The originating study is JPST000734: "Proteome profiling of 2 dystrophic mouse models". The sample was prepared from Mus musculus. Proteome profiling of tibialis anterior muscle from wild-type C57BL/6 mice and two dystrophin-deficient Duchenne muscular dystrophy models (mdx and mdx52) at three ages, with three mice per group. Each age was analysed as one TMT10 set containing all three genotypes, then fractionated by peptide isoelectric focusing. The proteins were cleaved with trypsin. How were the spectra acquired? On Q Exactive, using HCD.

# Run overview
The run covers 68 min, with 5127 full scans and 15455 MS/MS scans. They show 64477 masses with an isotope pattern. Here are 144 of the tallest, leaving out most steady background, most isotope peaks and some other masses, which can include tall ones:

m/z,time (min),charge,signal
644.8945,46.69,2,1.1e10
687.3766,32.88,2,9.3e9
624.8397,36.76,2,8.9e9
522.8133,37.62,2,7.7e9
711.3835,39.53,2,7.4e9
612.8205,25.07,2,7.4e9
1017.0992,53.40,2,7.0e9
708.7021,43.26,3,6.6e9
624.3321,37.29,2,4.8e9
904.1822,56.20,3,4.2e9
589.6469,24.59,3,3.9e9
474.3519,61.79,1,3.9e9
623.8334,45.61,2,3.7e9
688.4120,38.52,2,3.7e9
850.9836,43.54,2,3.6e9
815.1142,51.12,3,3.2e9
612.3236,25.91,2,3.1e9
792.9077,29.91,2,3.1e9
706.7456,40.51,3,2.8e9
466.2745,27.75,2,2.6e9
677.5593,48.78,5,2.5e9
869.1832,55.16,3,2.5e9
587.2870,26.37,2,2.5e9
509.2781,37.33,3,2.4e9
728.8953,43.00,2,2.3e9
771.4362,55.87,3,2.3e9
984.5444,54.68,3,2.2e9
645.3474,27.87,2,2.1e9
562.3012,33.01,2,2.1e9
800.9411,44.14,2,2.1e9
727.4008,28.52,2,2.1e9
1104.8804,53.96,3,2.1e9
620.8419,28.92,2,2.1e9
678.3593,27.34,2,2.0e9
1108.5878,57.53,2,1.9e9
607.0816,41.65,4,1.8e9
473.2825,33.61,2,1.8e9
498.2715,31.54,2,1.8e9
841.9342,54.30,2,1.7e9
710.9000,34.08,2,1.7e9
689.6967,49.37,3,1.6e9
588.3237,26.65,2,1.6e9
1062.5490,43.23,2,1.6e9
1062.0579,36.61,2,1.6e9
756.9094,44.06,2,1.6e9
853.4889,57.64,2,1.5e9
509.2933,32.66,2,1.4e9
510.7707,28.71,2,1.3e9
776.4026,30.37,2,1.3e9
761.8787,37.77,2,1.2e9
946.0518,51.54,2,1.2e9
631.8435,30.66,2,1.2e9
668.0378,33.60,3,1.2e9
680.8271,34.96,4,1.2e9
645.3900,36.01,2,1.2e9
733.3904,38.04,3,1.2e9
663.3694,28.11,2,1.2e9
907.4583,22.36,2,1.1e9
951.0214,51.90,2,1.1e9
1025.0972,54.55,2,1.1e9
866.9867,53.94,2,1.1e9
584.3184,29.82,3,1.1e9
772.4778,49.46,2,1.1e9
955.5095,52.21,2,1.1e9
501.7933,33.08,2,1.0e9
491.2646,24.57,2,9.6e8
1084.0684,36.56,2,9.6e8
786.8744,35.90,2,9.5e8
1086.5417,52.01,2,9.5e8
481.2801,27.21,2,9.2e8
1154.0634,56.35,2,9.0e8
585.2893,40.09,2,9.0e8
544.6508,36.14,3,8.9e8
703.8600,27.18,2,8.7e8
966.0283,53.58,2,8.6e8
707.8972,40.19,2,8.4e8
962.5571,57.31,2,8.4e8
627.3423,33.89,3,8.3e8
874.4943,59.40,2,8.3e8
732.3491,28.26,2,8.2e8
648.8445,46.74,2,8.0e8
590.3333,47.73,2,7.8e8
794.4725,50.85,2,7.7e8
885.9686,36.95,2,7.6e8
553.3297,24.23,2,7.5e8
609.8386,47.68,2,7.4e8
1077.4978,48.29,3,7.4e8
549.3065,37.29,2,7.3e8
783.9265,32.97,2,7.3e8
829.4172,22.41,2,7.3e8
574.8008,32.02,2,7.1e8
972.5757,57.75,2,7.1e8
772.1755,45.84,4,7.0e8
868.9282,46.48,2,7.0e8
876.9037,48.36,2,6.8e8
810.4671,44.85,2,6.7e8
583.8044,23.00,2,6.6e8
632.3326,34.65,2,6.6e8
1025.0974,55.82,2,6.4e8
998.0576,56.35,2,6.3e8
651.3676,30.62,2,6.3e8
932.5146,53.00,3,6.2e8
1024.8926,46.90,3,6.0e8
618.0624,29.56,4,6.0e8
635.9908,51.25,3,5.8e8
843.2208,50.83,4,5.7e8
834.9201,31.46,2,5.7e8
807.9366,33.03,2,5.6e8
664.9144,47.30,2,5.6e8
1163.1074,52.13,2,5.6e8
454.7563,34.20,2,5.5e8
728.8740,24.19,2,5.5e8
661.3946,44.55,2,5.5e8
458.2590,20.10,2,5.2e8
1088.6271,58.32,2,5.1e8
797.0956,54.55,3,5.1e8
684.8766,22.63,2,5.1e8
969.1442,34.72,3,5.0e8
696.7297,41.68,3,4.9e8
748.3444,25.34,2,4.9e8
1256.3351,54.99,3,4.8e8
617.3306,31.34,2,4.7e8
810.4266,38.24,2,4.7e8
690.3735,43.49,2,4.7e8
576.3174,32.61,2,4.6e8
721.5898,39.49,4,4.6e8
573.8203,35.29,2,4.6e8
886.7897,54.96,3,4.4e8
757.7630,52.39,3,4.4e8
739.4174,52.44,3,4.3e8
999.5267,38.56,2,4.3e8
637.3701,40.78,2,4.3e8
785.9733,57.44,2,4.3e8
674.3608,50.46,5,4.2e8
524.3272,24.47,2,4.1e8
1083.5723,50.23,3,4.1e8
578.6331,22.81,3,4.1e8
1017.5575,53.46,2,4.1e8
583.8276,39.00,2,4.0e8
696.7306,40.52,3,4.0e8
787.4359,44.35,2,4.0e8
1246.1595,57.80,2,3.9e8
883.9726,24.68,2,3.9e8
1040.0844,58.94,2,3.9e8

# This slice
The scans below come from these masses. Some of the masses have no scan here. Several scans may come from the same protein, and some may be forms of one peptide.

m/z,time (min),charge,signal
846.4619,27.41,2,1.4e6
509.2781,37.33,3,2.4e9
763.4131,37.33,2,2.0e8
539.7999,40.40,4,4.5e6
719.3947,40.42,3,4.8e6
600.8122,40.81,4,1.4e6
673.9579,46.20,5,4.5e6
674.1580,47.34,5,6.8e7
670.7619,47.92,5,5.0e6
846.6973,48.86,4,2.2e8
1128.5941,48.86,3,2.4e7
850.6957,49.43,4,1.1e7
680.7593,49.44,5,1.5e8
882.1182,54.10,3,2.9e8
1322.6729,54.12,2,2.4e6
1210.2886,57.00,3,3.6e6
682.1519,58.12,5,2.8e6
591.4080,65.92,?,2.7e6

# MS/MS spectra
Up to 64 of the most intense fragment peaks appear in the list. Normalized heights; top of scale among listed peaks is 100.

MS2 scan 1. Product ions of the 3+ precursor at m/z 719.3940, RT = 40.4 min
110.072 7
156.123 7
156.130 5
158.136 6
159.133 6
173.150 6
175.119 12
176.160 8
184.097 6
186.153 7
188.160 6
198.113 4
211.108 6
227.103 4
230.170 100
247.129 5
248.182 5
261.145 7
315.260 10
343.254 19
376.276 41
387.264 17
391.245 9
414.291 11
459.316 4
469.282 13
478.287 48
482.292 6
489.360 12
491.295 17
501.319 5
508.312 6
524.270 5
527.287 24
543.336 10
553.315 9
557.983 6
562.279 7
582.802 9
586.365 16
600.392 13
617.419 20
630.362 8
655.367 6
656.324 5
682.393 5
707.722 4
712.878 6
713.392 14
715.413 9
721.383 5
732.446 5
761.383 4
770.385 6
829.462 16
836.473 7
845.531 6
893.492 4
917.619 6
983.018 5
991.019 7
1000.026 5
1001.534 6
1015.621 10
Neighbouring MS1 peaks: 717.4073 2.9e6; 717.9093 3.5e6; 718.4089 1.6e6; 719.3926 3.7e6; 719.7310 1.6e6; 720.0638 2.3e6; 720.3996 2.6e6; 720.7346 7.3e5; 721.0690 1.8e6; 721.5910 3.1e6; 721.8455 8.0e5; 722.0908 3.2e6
Annotation:
- 230.170: whole tag
- 315.260: a1
- 343.254: b1
- 376.276: y1
- 414.291: b2
- 489.360: y2
- 508.312: b5²⁺
- 543.336: b3
- 562.279: y7-H2O²⁺
- 582.802: b6-H2O²⁺
- 600.392: y3-NH3
- 617.419: y3
- 656.324: b7²⁺
- 712.878: b8²⁺
- 713.392: parent-H2O³⁺
- 715.413: y4-NH3
- 732.446: y4
- 761.383: b9-H2O²⁺
- 770.385: b9²⁺
- 845.531: y5
- 1015.621: b5
Suggested sequence: [+229.1629]-IAEK[+229.1629]DEEIDQLK[+229.1629] with a calcium ion in place of two protons (+37.947 Da); the site is not settled
Confidence: 0.90

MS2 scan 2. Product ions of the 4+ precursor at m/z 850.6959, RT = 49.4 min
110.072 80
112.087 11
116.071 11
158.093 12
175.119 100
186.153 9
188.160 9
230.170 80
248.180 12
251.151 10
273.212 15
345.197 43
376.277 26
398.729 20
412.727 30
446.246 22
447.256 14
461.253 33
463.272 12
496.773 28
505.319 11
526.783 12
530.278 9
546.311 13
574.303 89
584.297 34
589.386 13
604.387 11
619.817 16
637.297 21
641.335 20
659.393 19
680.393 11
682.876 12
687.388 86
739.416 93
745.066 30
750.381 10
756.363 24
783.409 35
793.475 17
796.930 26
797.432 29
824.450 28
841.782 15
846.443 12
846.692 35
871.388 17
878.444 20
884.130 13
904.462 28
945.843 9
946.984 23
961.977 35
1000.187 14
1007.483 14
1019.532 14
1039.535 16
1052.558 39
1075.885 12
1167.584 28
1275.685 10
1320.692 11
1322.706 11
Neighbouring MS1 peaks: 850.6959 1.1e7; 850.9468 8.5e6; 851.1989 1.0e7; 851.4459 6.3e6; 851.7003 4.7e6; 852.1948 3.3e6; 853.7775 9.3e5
Annotation:
- 110.072: Imm-H
- 112.087: Imm-R-NH3
- 158.093: y1-NH3
- 175.119: y1
- 230.170: whole tag
- 251.151: internal LH
- 345.197: b1
- 412.727: b5²⁺
- 446.246: b2
- 526.783: b7²⁺
- 546.311: a3
- 574.303: b3
- 584.297: b8²⁺
- 619.817: b9²⁺
- 637.297: y5
- 659.393: a4
- 682.876: y9²⁺
- 687.388: b4
- 739.416: y10²⁺
- 745.066: y17³⁺
- 750.381: y6
- 783.409: y18³⁺
- 796.930: y11²⁺
- 797.432: y11²⁺ iso1
- 824.450: b5
- 846.443: parent-NH3⁴⁺
- 846.692: parent-NH3⁴⁺ iso1
- 878.444: y7
- 884.130: b19³⁺
- 904.462: b14²⁺
- 946.984: y14²⁺
- 961.977: b15²⁺
- 1007.483: y8
- 1052.558: b7
- 1075.885: b24³⁺
- 1167.584: b8
Suggested sequence: [+229.1629]-DTQLHLDDALRGQDDLK[+229.1629]EQLAM[+31.9898]VER
Confidence: 0.85

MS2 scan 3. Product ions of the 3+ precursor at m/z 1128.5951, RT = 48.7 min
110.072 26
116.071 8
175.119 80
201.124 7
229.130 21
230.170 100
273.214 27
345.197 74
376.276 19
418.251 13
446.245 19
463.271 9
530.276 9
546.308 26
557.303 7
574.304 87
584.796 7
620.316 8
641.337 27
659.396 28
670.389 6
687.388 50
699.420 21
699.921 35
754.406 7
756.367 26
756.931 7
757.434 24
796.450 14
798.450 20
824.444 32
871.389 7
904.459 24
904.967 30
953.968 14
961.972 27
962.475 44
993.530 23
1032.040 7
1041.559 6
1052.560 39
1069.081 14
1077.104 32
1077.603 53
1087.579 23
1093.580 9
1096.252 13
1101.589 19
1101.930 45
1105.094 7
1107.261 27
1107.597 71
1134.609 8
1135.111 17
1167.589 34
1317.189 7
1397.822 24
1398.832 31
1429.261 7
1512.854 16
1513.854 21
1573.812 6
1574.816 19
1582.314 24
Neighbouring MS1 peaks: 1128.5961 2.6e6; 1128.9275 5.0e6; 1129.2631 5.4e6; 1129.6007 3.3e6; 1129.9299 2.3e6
Relative to scan 2, the neutral mass is about 15.99 Da lighter. Shared peaks include that scan's b3, b4, b5, b7, b8, b14²⁺, b15²⁺ and y1.
Annotation:
- 110.072: Imm-H
- 175.119: y1
- 230.170: whole tag
- 345.197: b1
- 418.251: a2
- 446.245: b2
- 546.308: a3
- 557.303: y5-CH4SO
- 574.304: b3
- 659.396: a4
- 670.389: y6-CH4SO
- 687.388: b4
- 754.406: b11²⁺
- 796.450: a5
- 798.450: y7-CH4SO
- 824.444: b5
- 904.459: b14²⁺
- 904.967: b14²⁺ iso1
- 961.972: b15²⁺
- 962.475: b15²⁺ iso1
- 1052.560: b7
- 1107.261: parent-CH4SO³⁺
- 1107.597: parent-CH4SO³⁺ iso1
- 1167.589: b8
- 1317.189: b19-NH3²⁺
- 1512.854: y11-CH4SO
- 1513.854: y11-CH4SO iso1
Suggested sequence: [+229.1629]-DTQLHLDDALRGQDDLK[+229.1629]EQLAM[+15.9949]VER
Confidence: 0.90

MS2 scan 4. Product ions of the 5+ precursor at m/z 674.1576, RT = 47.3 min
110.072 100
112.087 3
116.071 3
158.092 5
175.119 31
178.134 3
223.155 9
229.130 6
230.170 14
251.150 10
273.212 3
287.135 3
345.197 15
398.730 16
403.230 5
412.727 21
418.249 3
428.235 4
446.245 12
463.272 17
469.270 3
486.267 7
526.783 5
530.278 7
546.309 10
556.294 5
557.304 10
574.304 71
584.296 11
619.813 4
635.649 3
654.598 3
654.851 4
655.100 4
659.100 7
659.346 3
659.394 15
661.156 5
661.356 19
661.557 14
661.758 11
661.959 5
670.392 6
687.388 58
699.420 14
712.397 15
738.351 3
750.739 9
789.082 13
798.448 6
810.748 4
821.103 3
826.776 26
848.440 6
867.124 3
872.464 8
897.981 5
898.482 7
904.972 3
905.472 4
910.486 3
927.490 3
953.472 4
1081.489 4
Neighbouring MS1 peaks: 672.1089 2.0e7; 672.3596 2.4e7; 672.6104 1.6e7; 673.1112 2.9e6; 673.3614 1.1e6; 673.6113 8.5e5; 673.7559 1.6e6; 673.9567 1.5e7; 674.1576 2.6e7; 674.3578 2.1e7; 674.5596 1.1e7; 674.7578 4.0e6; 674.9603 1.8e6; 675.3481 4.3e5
Annotation:
- 110.072: Imm-H
- 112.087: Imm-R-NH3
- 158.092: y1-NH3
- 175.119: y1
- 223.155: internal LH-CO
- 230.170: whole tag
- 251.150: internal LH
- 287.135: y2-NH3
- 345.197: b1
- 403.230: y3
- 412.727: b5²⁺
- 418.249: a2
- 428.235: b2-H2O
- 446.245: b2
- 469.270: b6²⁺
- 486.267: y4-CH4SO
- 526.783: b7²⁺
- 546.309: a3
- 556.294: b3-H2O
- 557.304: y5-CH4SO
- 574.304: b3
- 584.296: b8²⁺
- 619.813: b9²⁺
- 659.394: a4
- 661.356: parent-CH4SO⁵⁺
- 661.557: parent-CH4SO⁵⁺ iso1
- 661.758: parent-CH4SO⁵⁺ iso2
- 661.959: parent-CH4SO⁵⁺ iso3
- 670.392: y6-CH4SO
- 687.388: b4
- 798.448: y7-CH4SO
- 810.748: y19³⁺
- 848.440: y20³⁺
- 927.490: y8-CH4SO
Suggested sequence: [+229.1629]-DTQLHLDDALRGQ[-17.0265]DDLK[+229.1629]EQLAM[+15.9949]VER
Confidence: 0.25
Close rivals: [+229.1629]-DTQLHLDDALRGQDDLK[+229.1629]EQ[-17.0265]LAM[+15.9949]VER [0.10]
Too few site-determining ions to place the modification firmly.

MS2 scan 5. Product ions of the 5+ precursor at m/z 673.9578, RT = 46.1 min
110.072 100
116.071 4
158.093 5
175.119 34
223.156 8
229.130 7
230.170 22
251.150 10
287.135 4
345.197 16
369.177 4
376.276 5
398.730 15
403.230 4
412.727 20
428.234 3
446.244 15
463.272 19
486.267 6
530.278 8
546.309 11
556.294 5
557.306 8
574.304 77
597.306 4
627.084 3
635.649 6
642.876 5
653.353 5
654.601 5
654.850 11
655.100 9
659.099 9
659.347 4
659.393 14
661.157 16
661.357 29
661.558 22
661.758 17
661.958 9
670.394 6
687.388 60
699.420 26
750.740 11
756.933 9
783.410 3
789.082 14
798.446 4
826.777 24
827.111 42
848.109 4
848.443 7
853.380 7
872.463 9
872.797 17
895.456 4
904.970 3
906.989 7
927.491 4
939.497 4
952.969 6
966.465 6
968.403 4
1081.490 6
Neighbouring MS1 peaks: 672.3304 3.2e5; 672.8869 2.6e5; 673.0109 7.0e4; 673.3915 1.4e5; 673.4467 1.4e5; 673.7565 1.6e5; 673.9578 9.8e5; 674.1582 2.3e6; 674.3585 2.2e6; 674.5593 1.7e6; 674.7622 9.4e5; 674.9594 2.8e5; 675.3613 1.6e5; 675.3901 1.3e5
Annotation:
- 110.072: Imm-H
- 158.093: y1-NH3
- 175.119: y1
- 223.156: internal LH-CO
- 230.170: whole tag
- 251.150: internal LH
- 287.135: y2-NH3
- 345.197: b1
- 403.230: y3
- 412.727: b5²⁺
- 428.234: b2-H2O
- 446.244: b2
- 486.267: y4-CH4SO
- 546.309: a3
- 556.294: b3-H2O
- 557.306: y5-CH4SO
- 574.304: b3
- 597.306: b14³⁺
- 635.649: b15³⁺
- 659.393: a4
- 661.157: parent-CH4SO⁵⁺
- 661.357: parent-CH4SO⁵⁺ iso1
- 661.558: parent-CH4SO⁵⁺ iso2
- 661.758: parent-CH4SO⁵⁺ iso3
- 687.388: b4
- 798.446: y7-CH4SO
- 848.109: y20³⁺
- 848.443: y20³⁺ iso1
- 895.456: b14²⁺
- 927.491: y8-CH4SO
- 939.497: b21³⁺
- 952.969: b15²⁺
Suggested sequence: [+229.1629]-DTQLHLDDALRGQD[-18.0106]DLK[+229.1629]EQLAM[+15.9949]VER
Confidence: 0.10
Close rivals: [+229.1629]-DTQLHLDD[-18.0106]ALRGQDDLK[+229.1629]EQLAM[+15.9949]VER [0.10]; [+229.1629]-DTQLHLD[-18.0106]DALRGQDDLK[+229.1629]EQLAM[+15.9949]VER [0.10]
Too few site-determining ions to place the modification firmly.

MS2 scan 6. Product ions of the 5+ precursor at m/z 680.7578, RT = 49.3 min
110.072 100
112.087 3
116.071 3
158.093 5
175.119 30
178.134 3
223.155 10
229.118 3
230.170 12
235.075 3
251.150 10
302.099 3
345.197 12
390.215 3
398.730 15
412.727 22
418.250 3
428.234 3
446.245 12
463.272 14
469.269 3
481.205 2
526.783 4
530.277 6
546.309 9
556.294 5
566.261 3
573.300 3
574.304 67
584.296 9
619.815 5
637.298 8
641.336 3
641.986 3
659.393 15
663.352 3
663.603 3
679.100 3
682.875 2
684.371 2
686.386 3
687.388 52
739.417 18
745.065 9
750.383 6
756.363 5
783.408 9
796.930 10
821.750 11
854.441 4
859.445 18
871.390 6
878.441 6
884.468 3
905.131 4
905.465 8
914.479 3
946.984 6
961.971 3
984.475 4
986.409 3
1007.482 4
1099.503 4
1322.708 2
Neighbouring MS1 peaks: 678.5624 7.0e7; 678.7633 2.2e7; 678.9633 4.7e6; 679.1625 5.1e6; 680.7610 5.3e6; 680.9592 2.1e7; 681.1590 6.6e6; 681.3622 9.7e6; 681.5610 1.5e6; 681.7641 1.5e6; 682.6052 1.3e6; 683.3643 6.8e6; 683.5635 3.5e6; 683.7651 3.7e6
Same neutral mass as scan 2, in a different charge state and at about the same time. The peaks in common include scan 2's y7, y8, y9²⁺, y10²⁺, y11²⁺, y14²⁺, y17³⁺ and y18³⁺.
Annotation:
- 110.072: Imm-H
- 112.087: Imm-R-NH3
- 158.093: y1-NH3
- 175.119: y1
- 223.155: internal LH-CO
- 229.118: internal LD
- 230.170: whole tag
- 235.075: internal AM[+31.9898]
- 251.150: internal LH
- 302.099: internal DDA
- 345.197: b1
- 412.727: b5²⁺
- 418.250: a2
- 428.234: b2-H2O
- 446.245: b2
- 469.269: b6²⁺
- 481.205: internal HLDD
- 526.783: b7²⁺
- 546.309: a3
- 556.294: b3-H2O
- 566.261: y4
- 574.304: b3
- 584.296: b8²⁺
- 619.815: b9²⁺
- 637.298: y5
- 659.393: a4
- 682.875: y9²⁺
- 687.388: b4
- 739.417: y10²⁺
- 745.065: y17³⁺
- 750.383: y6
- 783.408: y18³⁺
- 796.930: y11²⁺
- 821.750: y19³⁺
- 854.441: y12²⁺
- 859.445: y20³⁺
- 878.441: y7
- 905.131: y21³⁺
- 905.465: y21³⁺ iso1
- 946.984: y14²⁺
- 961.971: b15²⁺
- 1007.482: y8
Suggested sequence: [+229.1629]-DTQLHLDDALRGQDDLK[+229.1629]EQLAM[+31.9898]VER
Confidence: 0.85

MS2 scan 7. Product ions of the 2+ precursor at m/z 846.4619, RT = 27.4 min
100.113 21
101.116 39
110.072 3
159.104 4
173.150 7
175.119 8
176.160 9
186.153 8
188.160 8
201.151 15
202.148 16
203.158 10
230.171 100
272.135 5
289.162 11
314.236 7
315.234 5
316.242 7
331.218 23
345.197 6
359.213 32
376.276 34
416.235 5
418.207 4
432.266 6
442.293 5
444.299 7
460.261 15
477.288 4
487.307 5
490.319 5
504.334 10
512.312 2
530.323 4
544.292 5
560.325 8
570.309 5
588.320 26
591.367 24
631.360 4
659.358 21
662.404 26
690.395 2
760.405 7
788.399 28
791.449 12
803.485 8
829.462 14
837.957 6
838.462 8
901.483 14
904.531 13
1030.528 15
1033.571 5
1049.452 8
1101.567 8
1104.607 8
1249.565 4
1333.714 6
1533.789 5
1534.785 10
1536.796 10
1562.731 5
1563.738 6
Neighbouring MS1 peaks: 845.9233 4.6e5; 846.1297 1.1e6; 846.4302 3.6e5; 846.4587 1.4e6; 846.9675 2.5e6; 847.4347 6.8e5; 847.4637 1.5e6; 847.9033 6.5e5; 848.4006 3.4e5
Annotation:
- 230.171: whole tag
- 331.218: a1
- 359.213: b1
- 376.276: y1
- 432.266: a2
- 460.261: b2
- 487.307: y2-NH3
- 504.334: y2
- 544.292: y8-NH3²⁺
- 560.325: a3
- 570.309: b3-H2O
- 588.320: b3
- 591.367: y3
- 631.360: a4
- 659.358: b4
- 662.404: y4
- 760.405: a5
- 788.399: b5
- 791.449: y5
- 837.957: parent-NH3²⁺
- 838.462: parent-NH3²⁺ iso1
- 901.483: b6
- 904.531: y6
- 1030.528: b7
- 1033.571: y7
- 1101.567: b8
- 1104.607: y8
- 1333.714: y10
Suggested sequence: [+229.1629]-ETQAELEASQK[+229.1629]
Confidence: 0.99

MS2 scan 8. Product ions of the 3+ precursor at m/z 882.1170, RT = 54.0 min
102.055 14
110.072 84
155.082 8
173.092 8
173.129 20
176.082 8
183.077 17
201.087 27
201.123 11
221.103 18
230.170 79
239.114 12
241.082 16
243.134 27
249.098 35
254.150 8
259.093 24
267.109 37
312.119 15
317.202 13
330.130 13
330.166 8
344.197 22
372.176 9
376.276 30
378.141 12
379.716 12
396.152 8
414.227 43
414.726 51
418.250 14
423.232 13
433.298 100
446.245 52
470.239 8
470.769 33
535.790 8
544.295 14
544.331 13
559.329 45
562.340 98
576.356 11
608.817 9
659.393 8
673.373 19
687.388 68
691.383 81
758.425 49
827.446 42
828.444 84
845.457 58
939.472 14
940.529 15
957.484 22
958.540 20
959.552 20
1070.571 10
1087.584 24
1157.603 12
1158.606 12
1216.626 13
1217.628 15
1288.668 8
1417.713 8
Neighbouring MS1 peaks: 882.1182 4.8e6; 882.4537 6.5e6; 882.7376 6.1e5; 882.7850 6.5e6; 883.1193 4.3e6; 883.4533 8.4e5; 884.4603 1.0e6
Annotation:
- 102.055: Imm-E
- 110.072: Imm-H
- 173.092: internal EA-CO
- 173.129: internal SL-CO
- 183.077: internal EA-H2O
- 201.087: internal EA
- 201.123: internal SL
- 230.170: whole tag
- 239.114: internal EH-CO
- 241.082: internal EE-H2O
- 243.134: internal EL
- 249.098: internal EH-H2O
- 259.093: internal EE
- 267.109: internal EH
- 312.119: internal EEA-H2O
- 317.202: b1
- 330.130: internal EEA
- 330.166: internal SLE
- 372.176: internal LEE
- 376.276: y1
- 378.141: internal EHE-H2O
- 396.152: internal EHE
- 414.726: y5²⁺
- 418.250: a2
- 433.298: y2
- 446.245: b2
- 470.239: y6-H2O²⁺
- 535.790: y7²⁺
- 544.331: y3-H2O
- 559.329: b3
- 562.340: y3
- 659.393: a4
- 673.373: y4-H2O
- 687.388: b4
- 691.383: y4
- 758.425: b5
- 827.446: b6-H2O
- 828.444: y5
- 845.457: b6
- 939.472: y6-H2O
- 940.529: b7-H2O
- 957.484: y6
- 958.540: b7
- 1070.571: y7
- 1087.584: b8
- 1157.603: y8
- 1158.606: y8 iso1
- 1216.626: b9
- 1217.628: b9 iso1
Suggested sequence: [+229.1629]-SELQASLEEAEASLEHEEGK[+229.1629]
Confidence: 0.99

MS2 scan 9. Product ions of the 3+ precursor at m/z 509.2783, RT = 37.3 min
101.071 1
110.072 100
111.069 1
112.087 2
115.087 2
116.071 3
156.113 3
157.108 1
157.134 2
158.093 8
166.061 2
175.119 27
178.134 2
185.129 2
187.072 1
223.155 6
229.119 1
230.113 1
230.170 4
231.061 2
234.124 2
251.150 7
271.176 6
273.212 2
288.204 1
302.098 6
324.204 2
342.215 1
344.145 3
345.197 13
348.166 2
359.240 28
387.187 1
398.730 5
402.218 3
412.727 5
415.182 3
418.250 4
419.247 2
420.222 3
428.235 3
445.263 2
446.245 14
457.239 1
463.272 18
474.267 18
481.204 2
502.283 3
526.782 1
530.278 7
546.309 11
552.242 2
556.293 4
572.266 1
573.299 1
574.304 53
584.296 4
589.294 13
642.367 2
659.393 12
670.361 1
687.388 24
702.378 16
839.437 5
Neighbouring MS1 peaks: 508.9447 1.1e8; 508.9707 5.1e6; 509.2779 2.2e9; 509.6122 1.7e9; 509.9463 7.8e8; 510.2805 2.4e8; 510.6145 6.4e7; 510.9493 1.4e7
Relative to scan 3, this peptide measures about 1857.95 Da lighter. Shared peaks include that scan's b1, b2, b3, b4 and y1.
Annotation:
- 101.071: Imm-Q
- 110.072: Imm-H
- 112.087: Imm-R-NH3
- 157.108: y1-H2O
- 157.134: internal AL-CO
- 158.093: y1-NH3
- 175.119: y1
- 185.129: internal AL
- 187.072: internal DA
- 223.155: internal LH-CO
- 229.119: internal LD
- 230.113: internal TQ
- 230.170: whole tag
- 231.061: internal DD
- 251.150: internal LH
- 271.176: y2-NH3
- 288.204: y2
- 302.098: internal DDA
- 342.215: y3-NH3
- 344.145: internal LDD
- 345.197: b1
- 359.240: y3
- 412.727: b5²⁺
- 415.182: internal LDDA
- 418.250: a2
- 420.222: y7²⁺
- 428.235: b2-H2O
- 446.245: b2
- 457.239: y4-NH3
- 474.267: y4
- 481.204: internal HLDD
- 526.782: b7²⁺
- 546.309: a3
- 556.293: b3-H2O
- 572.266: y5-NH3
- 574.304: b3
- 584.296: b8²⁺
- 589.294: y5
- 659.393: a4
- 670.361: b4-NH3
- 687.388: b4
- 702.378: y6
- 839.437: y7
Suggested sequence: [+229.1629]-DTQLHLDDALR
Confidence: 0.99

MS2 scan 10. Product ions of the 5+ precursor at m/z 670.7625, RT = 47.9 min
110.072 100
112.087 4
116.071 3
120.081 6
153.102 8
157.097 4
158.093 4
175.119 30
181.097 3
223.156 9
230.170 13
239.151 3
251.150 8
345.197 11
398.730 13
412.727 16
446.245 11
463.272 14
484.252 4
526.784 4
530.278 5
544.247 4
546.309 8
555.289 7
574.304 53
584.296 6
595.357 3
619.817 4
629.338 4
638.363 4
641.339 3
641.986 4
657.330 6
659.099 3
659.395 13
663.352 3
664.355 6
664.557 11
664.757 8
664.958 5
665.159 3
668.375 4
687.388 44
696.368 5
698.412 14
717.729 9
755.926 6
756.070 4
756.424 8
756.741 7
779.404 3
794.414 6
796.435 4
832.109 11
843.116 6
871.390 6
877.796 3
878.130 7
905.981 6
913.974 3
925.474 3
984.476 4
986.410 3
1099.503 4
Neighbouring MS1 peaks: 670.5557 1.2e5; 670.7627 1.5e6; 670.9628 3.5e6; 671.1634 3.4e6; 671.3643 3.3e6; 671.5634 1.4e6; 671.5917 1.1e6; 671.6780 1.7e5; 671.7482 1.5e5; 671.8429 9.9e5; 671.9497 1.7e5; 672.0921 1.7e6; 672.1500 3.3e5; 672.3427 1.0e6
Annotation:
- 110.072: Imm-H
- 112.087: Imm-R-NH3
- 158.093: y1-NH3
- 175.119: y1
- 223.156: internal LH-CO
- 230.170: whole tag
- 251.150: internal LH
- 345.197: b1
- 412.727: b5²⁺
- 446.245: b2
- 526.784: b7²⁺
- 546.309: a3
- 574.304: b3
- 584.296: b8²⁺
- 619.817: b9²⁺
- 659.395: a4
- 687.388: b4
- 878.130: b19³⁺
Suggested sequence: [+229.1629]-DTQLHLDDALRGQDD[-18.0106]LK[+229.1629]EQLAMVER
Confidence: 0.15
Close rivals: [+229.1629]-DTQLHLDDALRGQD[-18.0106]DLK[+229.1629]EQLAMVER [0.15]
Too few site-determining ions to place the modification firmly.

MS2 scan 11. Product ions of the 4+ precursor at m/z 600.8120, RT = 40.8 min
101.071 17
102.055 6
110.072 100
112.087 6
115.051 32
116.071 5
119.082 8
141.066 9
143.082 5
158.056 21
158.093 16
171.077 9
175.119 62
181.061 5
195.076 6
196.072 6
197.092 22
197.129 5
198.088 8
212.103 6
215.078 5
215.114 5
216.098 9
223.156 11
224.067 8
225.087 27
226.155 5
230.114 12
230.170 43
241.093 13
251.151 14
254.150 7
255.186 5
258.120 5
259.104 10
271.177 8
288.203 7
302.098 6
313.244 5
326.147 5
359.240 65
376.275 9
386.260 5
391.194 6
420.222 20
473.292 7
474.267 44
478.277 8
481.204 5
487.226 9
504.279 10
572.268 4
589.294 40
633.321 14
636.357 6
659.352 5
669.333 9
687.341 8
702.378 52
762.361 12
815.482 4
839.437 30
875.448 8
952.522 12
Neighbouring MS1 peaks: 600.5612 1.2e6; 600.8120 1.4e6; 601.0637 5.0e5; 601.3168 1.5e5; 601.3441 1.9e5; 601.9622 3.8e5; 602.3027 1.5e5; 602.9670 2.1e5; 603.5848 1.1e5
Annotation:
- 101.071: Imm-Q
- 110.072: Imm-H
- 112.087: Imm-R-NH3
- 158.093: y1-NH3
- 175.119: y1
- 212.103: internal TQ-H2O
- 223.156: internal LH-CO
- 230.114: internal TQ
- 230.170: whole tag
- 251.151: internal LH
- 271.177: y2-NH3
- 288.203: y2
- 302.098: internal DDA
- 359.240: y3
- 420.222: y7²⁺
- 474.267: y4
- 481.204: internal HLDD
- 572.268: y5-NH3
- 589.294: y5
- 702.378: y6
- 762.361: b5
- 839.437: y7
- 875.448: b6
- 952.522: y8
Suggested sequence: [+229.1629]-N[+0.9840]TQGMLK[+100.0160]DTQLHLDDALR via the M+1 peak
Confidence: 0.35
Close rivals: [+229.1629]-NTQ[+0.9840]GMLK[+100.0160]DTQLHLDDALR via the M+1 peak [0.05]

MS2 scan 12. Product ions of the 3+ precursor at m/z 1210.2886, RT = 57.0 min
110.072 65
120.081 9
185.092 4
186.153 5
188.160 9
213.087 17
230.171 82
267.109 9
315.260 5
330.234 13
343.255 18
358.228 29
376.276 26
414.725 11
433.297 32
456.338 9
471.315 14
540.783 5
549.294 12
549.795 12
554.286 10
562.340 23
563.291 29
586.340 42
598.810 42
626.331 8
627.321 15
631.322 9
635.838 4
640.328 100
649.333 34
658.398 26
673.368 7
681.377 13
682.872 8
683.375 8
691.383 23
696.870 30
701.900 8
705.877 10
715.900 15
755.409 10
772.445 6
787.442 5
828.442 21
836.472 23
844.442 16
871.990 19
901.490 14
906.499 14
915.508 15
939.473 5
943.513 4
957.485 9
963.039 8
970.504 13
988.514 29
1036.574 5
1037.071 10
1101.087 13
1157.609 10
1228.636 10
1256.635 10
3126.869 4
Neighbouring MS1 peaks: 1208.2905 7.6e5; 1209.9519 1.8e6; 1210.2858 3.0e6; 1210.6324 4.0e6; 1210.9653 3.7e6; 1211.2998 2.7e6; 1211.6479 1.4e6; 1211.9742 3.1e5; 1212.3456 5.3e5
Annotation:
- 110.072: Imm-H
- 230.171: whole tag
- 267.109: internal EH
- 330.234: a1
- 358.228: b1
- 376.276: y1
- 414.725: y5²⁺
- 433.297: y2
- 471.315: b2
- 562.340: y3
- 586.340: b3
- 673.368: y4-H2O
- 691.383: y4
- 715.900: b8²⁺
- 772.445: b9²⁺
- 828.442: y5
- 836.472: b10²⁺
- 871.990: b11²⁺
- 906.499: b12-H2O²⁺
- 915.508: b12²⁺
- 939.473: y6-H2O
- 957.485: y6
- 963.039: b13-H2O²⁺
- 1036.574: b14²⁺
- 1037.071: b14²⁺ iso1
- 1101.087: b15²⁺
- 1157.609: y8
- 1228.636: y9
Suggested sequence: [+229.1629]-QIDQE[+14.0157]K[+229.1629]SELQASLEEAEASLEHEEGK[+229.1629]
Confidence: 0.45
Close rivals: [+229.1629]-QIDQEK[+229.1629]SE[+14.0157]LQASLEEAEASLEHEEGK[+229.1629] [0.45]
Too few site-determining ions to place the modification firmly.

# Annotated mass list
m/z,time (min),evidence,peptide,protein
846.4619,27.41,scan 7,[+229.1629]-ETQAELEASQK[+229.1629],Myh4
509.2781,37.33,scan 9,[+229.1629]-DTQLHLDDALR,Myh4 (or a close relative)
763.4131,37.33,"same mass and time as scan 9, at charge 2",[+229.1629]-DTQLHLDDALR,Myh4 (or a close relative)
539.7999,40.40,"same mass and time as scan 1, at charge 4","[+229.1629]-IAEK[+229.1629]DEEIDQLK[+229.1629] plus a calcium ion in place of two protons (+37.947 Da), site not determined",Myh4 (or a close relative)
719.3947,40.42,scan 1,[+229.1629]-IAEK[+229.1629]DEEIDQLK[+229.1629] + a calcium ion in place of two protons (+37.947 Da) (site open),Myh4 (or a close relative)
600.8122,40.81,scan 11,[+229.1629]-N[+0.9840]TQGMLK[+100.0160]DTQLHLDDALR via the M+1 peak (only a guess),"Myh4, if the peptide is right"
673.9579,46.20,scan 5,[+229.1629]-DTQLHLDDALRGQD[-18.0106]DLK[+229.1629]EQLAM[+15.9949]VER (only a guess),"Myh4, if the peptide is right"
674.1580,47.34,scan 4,[+229.1629]-DTQLHLDDALRGQ[-17.0265]DDLK[+229.1629]EQLAM[+15.9949]VER (only a guess),"Myh4, if the peptide is right"
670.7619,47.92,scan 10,[+229.1629]-DTQLHLDDALRGQDD[-18.0106]LK[+229.1629]EQLAMVER (only a guess),"Myh4, if the peptide is right"
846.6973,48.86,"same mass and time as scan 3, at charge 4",[+229.1629]-DTQLHLDDALRGQDDLK[+229.1629]EQLAM[+15.9949]VER,Myh4
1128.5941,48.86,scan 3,[+229.1629]-DTQLHLDDALRGQDDLK[+229.1629]EQLAM[+15.9949]VER,Myh4
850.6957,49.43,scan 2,[+229.1629]-DTQLHLDDALRGQDDLK[+229.1629]EQLAM[+31.9898]VER,Myh4
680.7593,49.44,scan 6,[+229.1629]-DTQLHLDDALRGQDDLK[+229.1629]EQLAM[+31.9898]VER,Myh4
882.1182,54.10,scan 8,[+229.1629]-SELQASLEEAEASLEHEEGK[+229.1629],Myh4
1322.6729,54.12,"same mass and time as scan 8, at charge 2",[+229.1629]-SELQASLEEAEASLEHEEGK[+229.1629],Myh4
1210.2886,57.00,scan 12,[+229.1629]-QIDQE[+14.0157]K[+229.1629]SELQASLEEAEASLEHEEGK[+229.1629] (site uncertain),Myh4
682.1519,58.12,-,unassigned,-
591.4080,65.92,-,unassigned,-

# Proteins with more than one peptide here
- Scans 1, 2, 3, 6, 7, 8, 9 and 12: 6 peptides of Myosin-4 (Myh4, Q5SX39). These scans cover residues 1466-1476, 1536-1561, 1580-1591 and 1656-1680 of its 1939 residues. 2 of the peptides could also come from a close relative. Scans 4, 5, 10 and 11 may belong here too.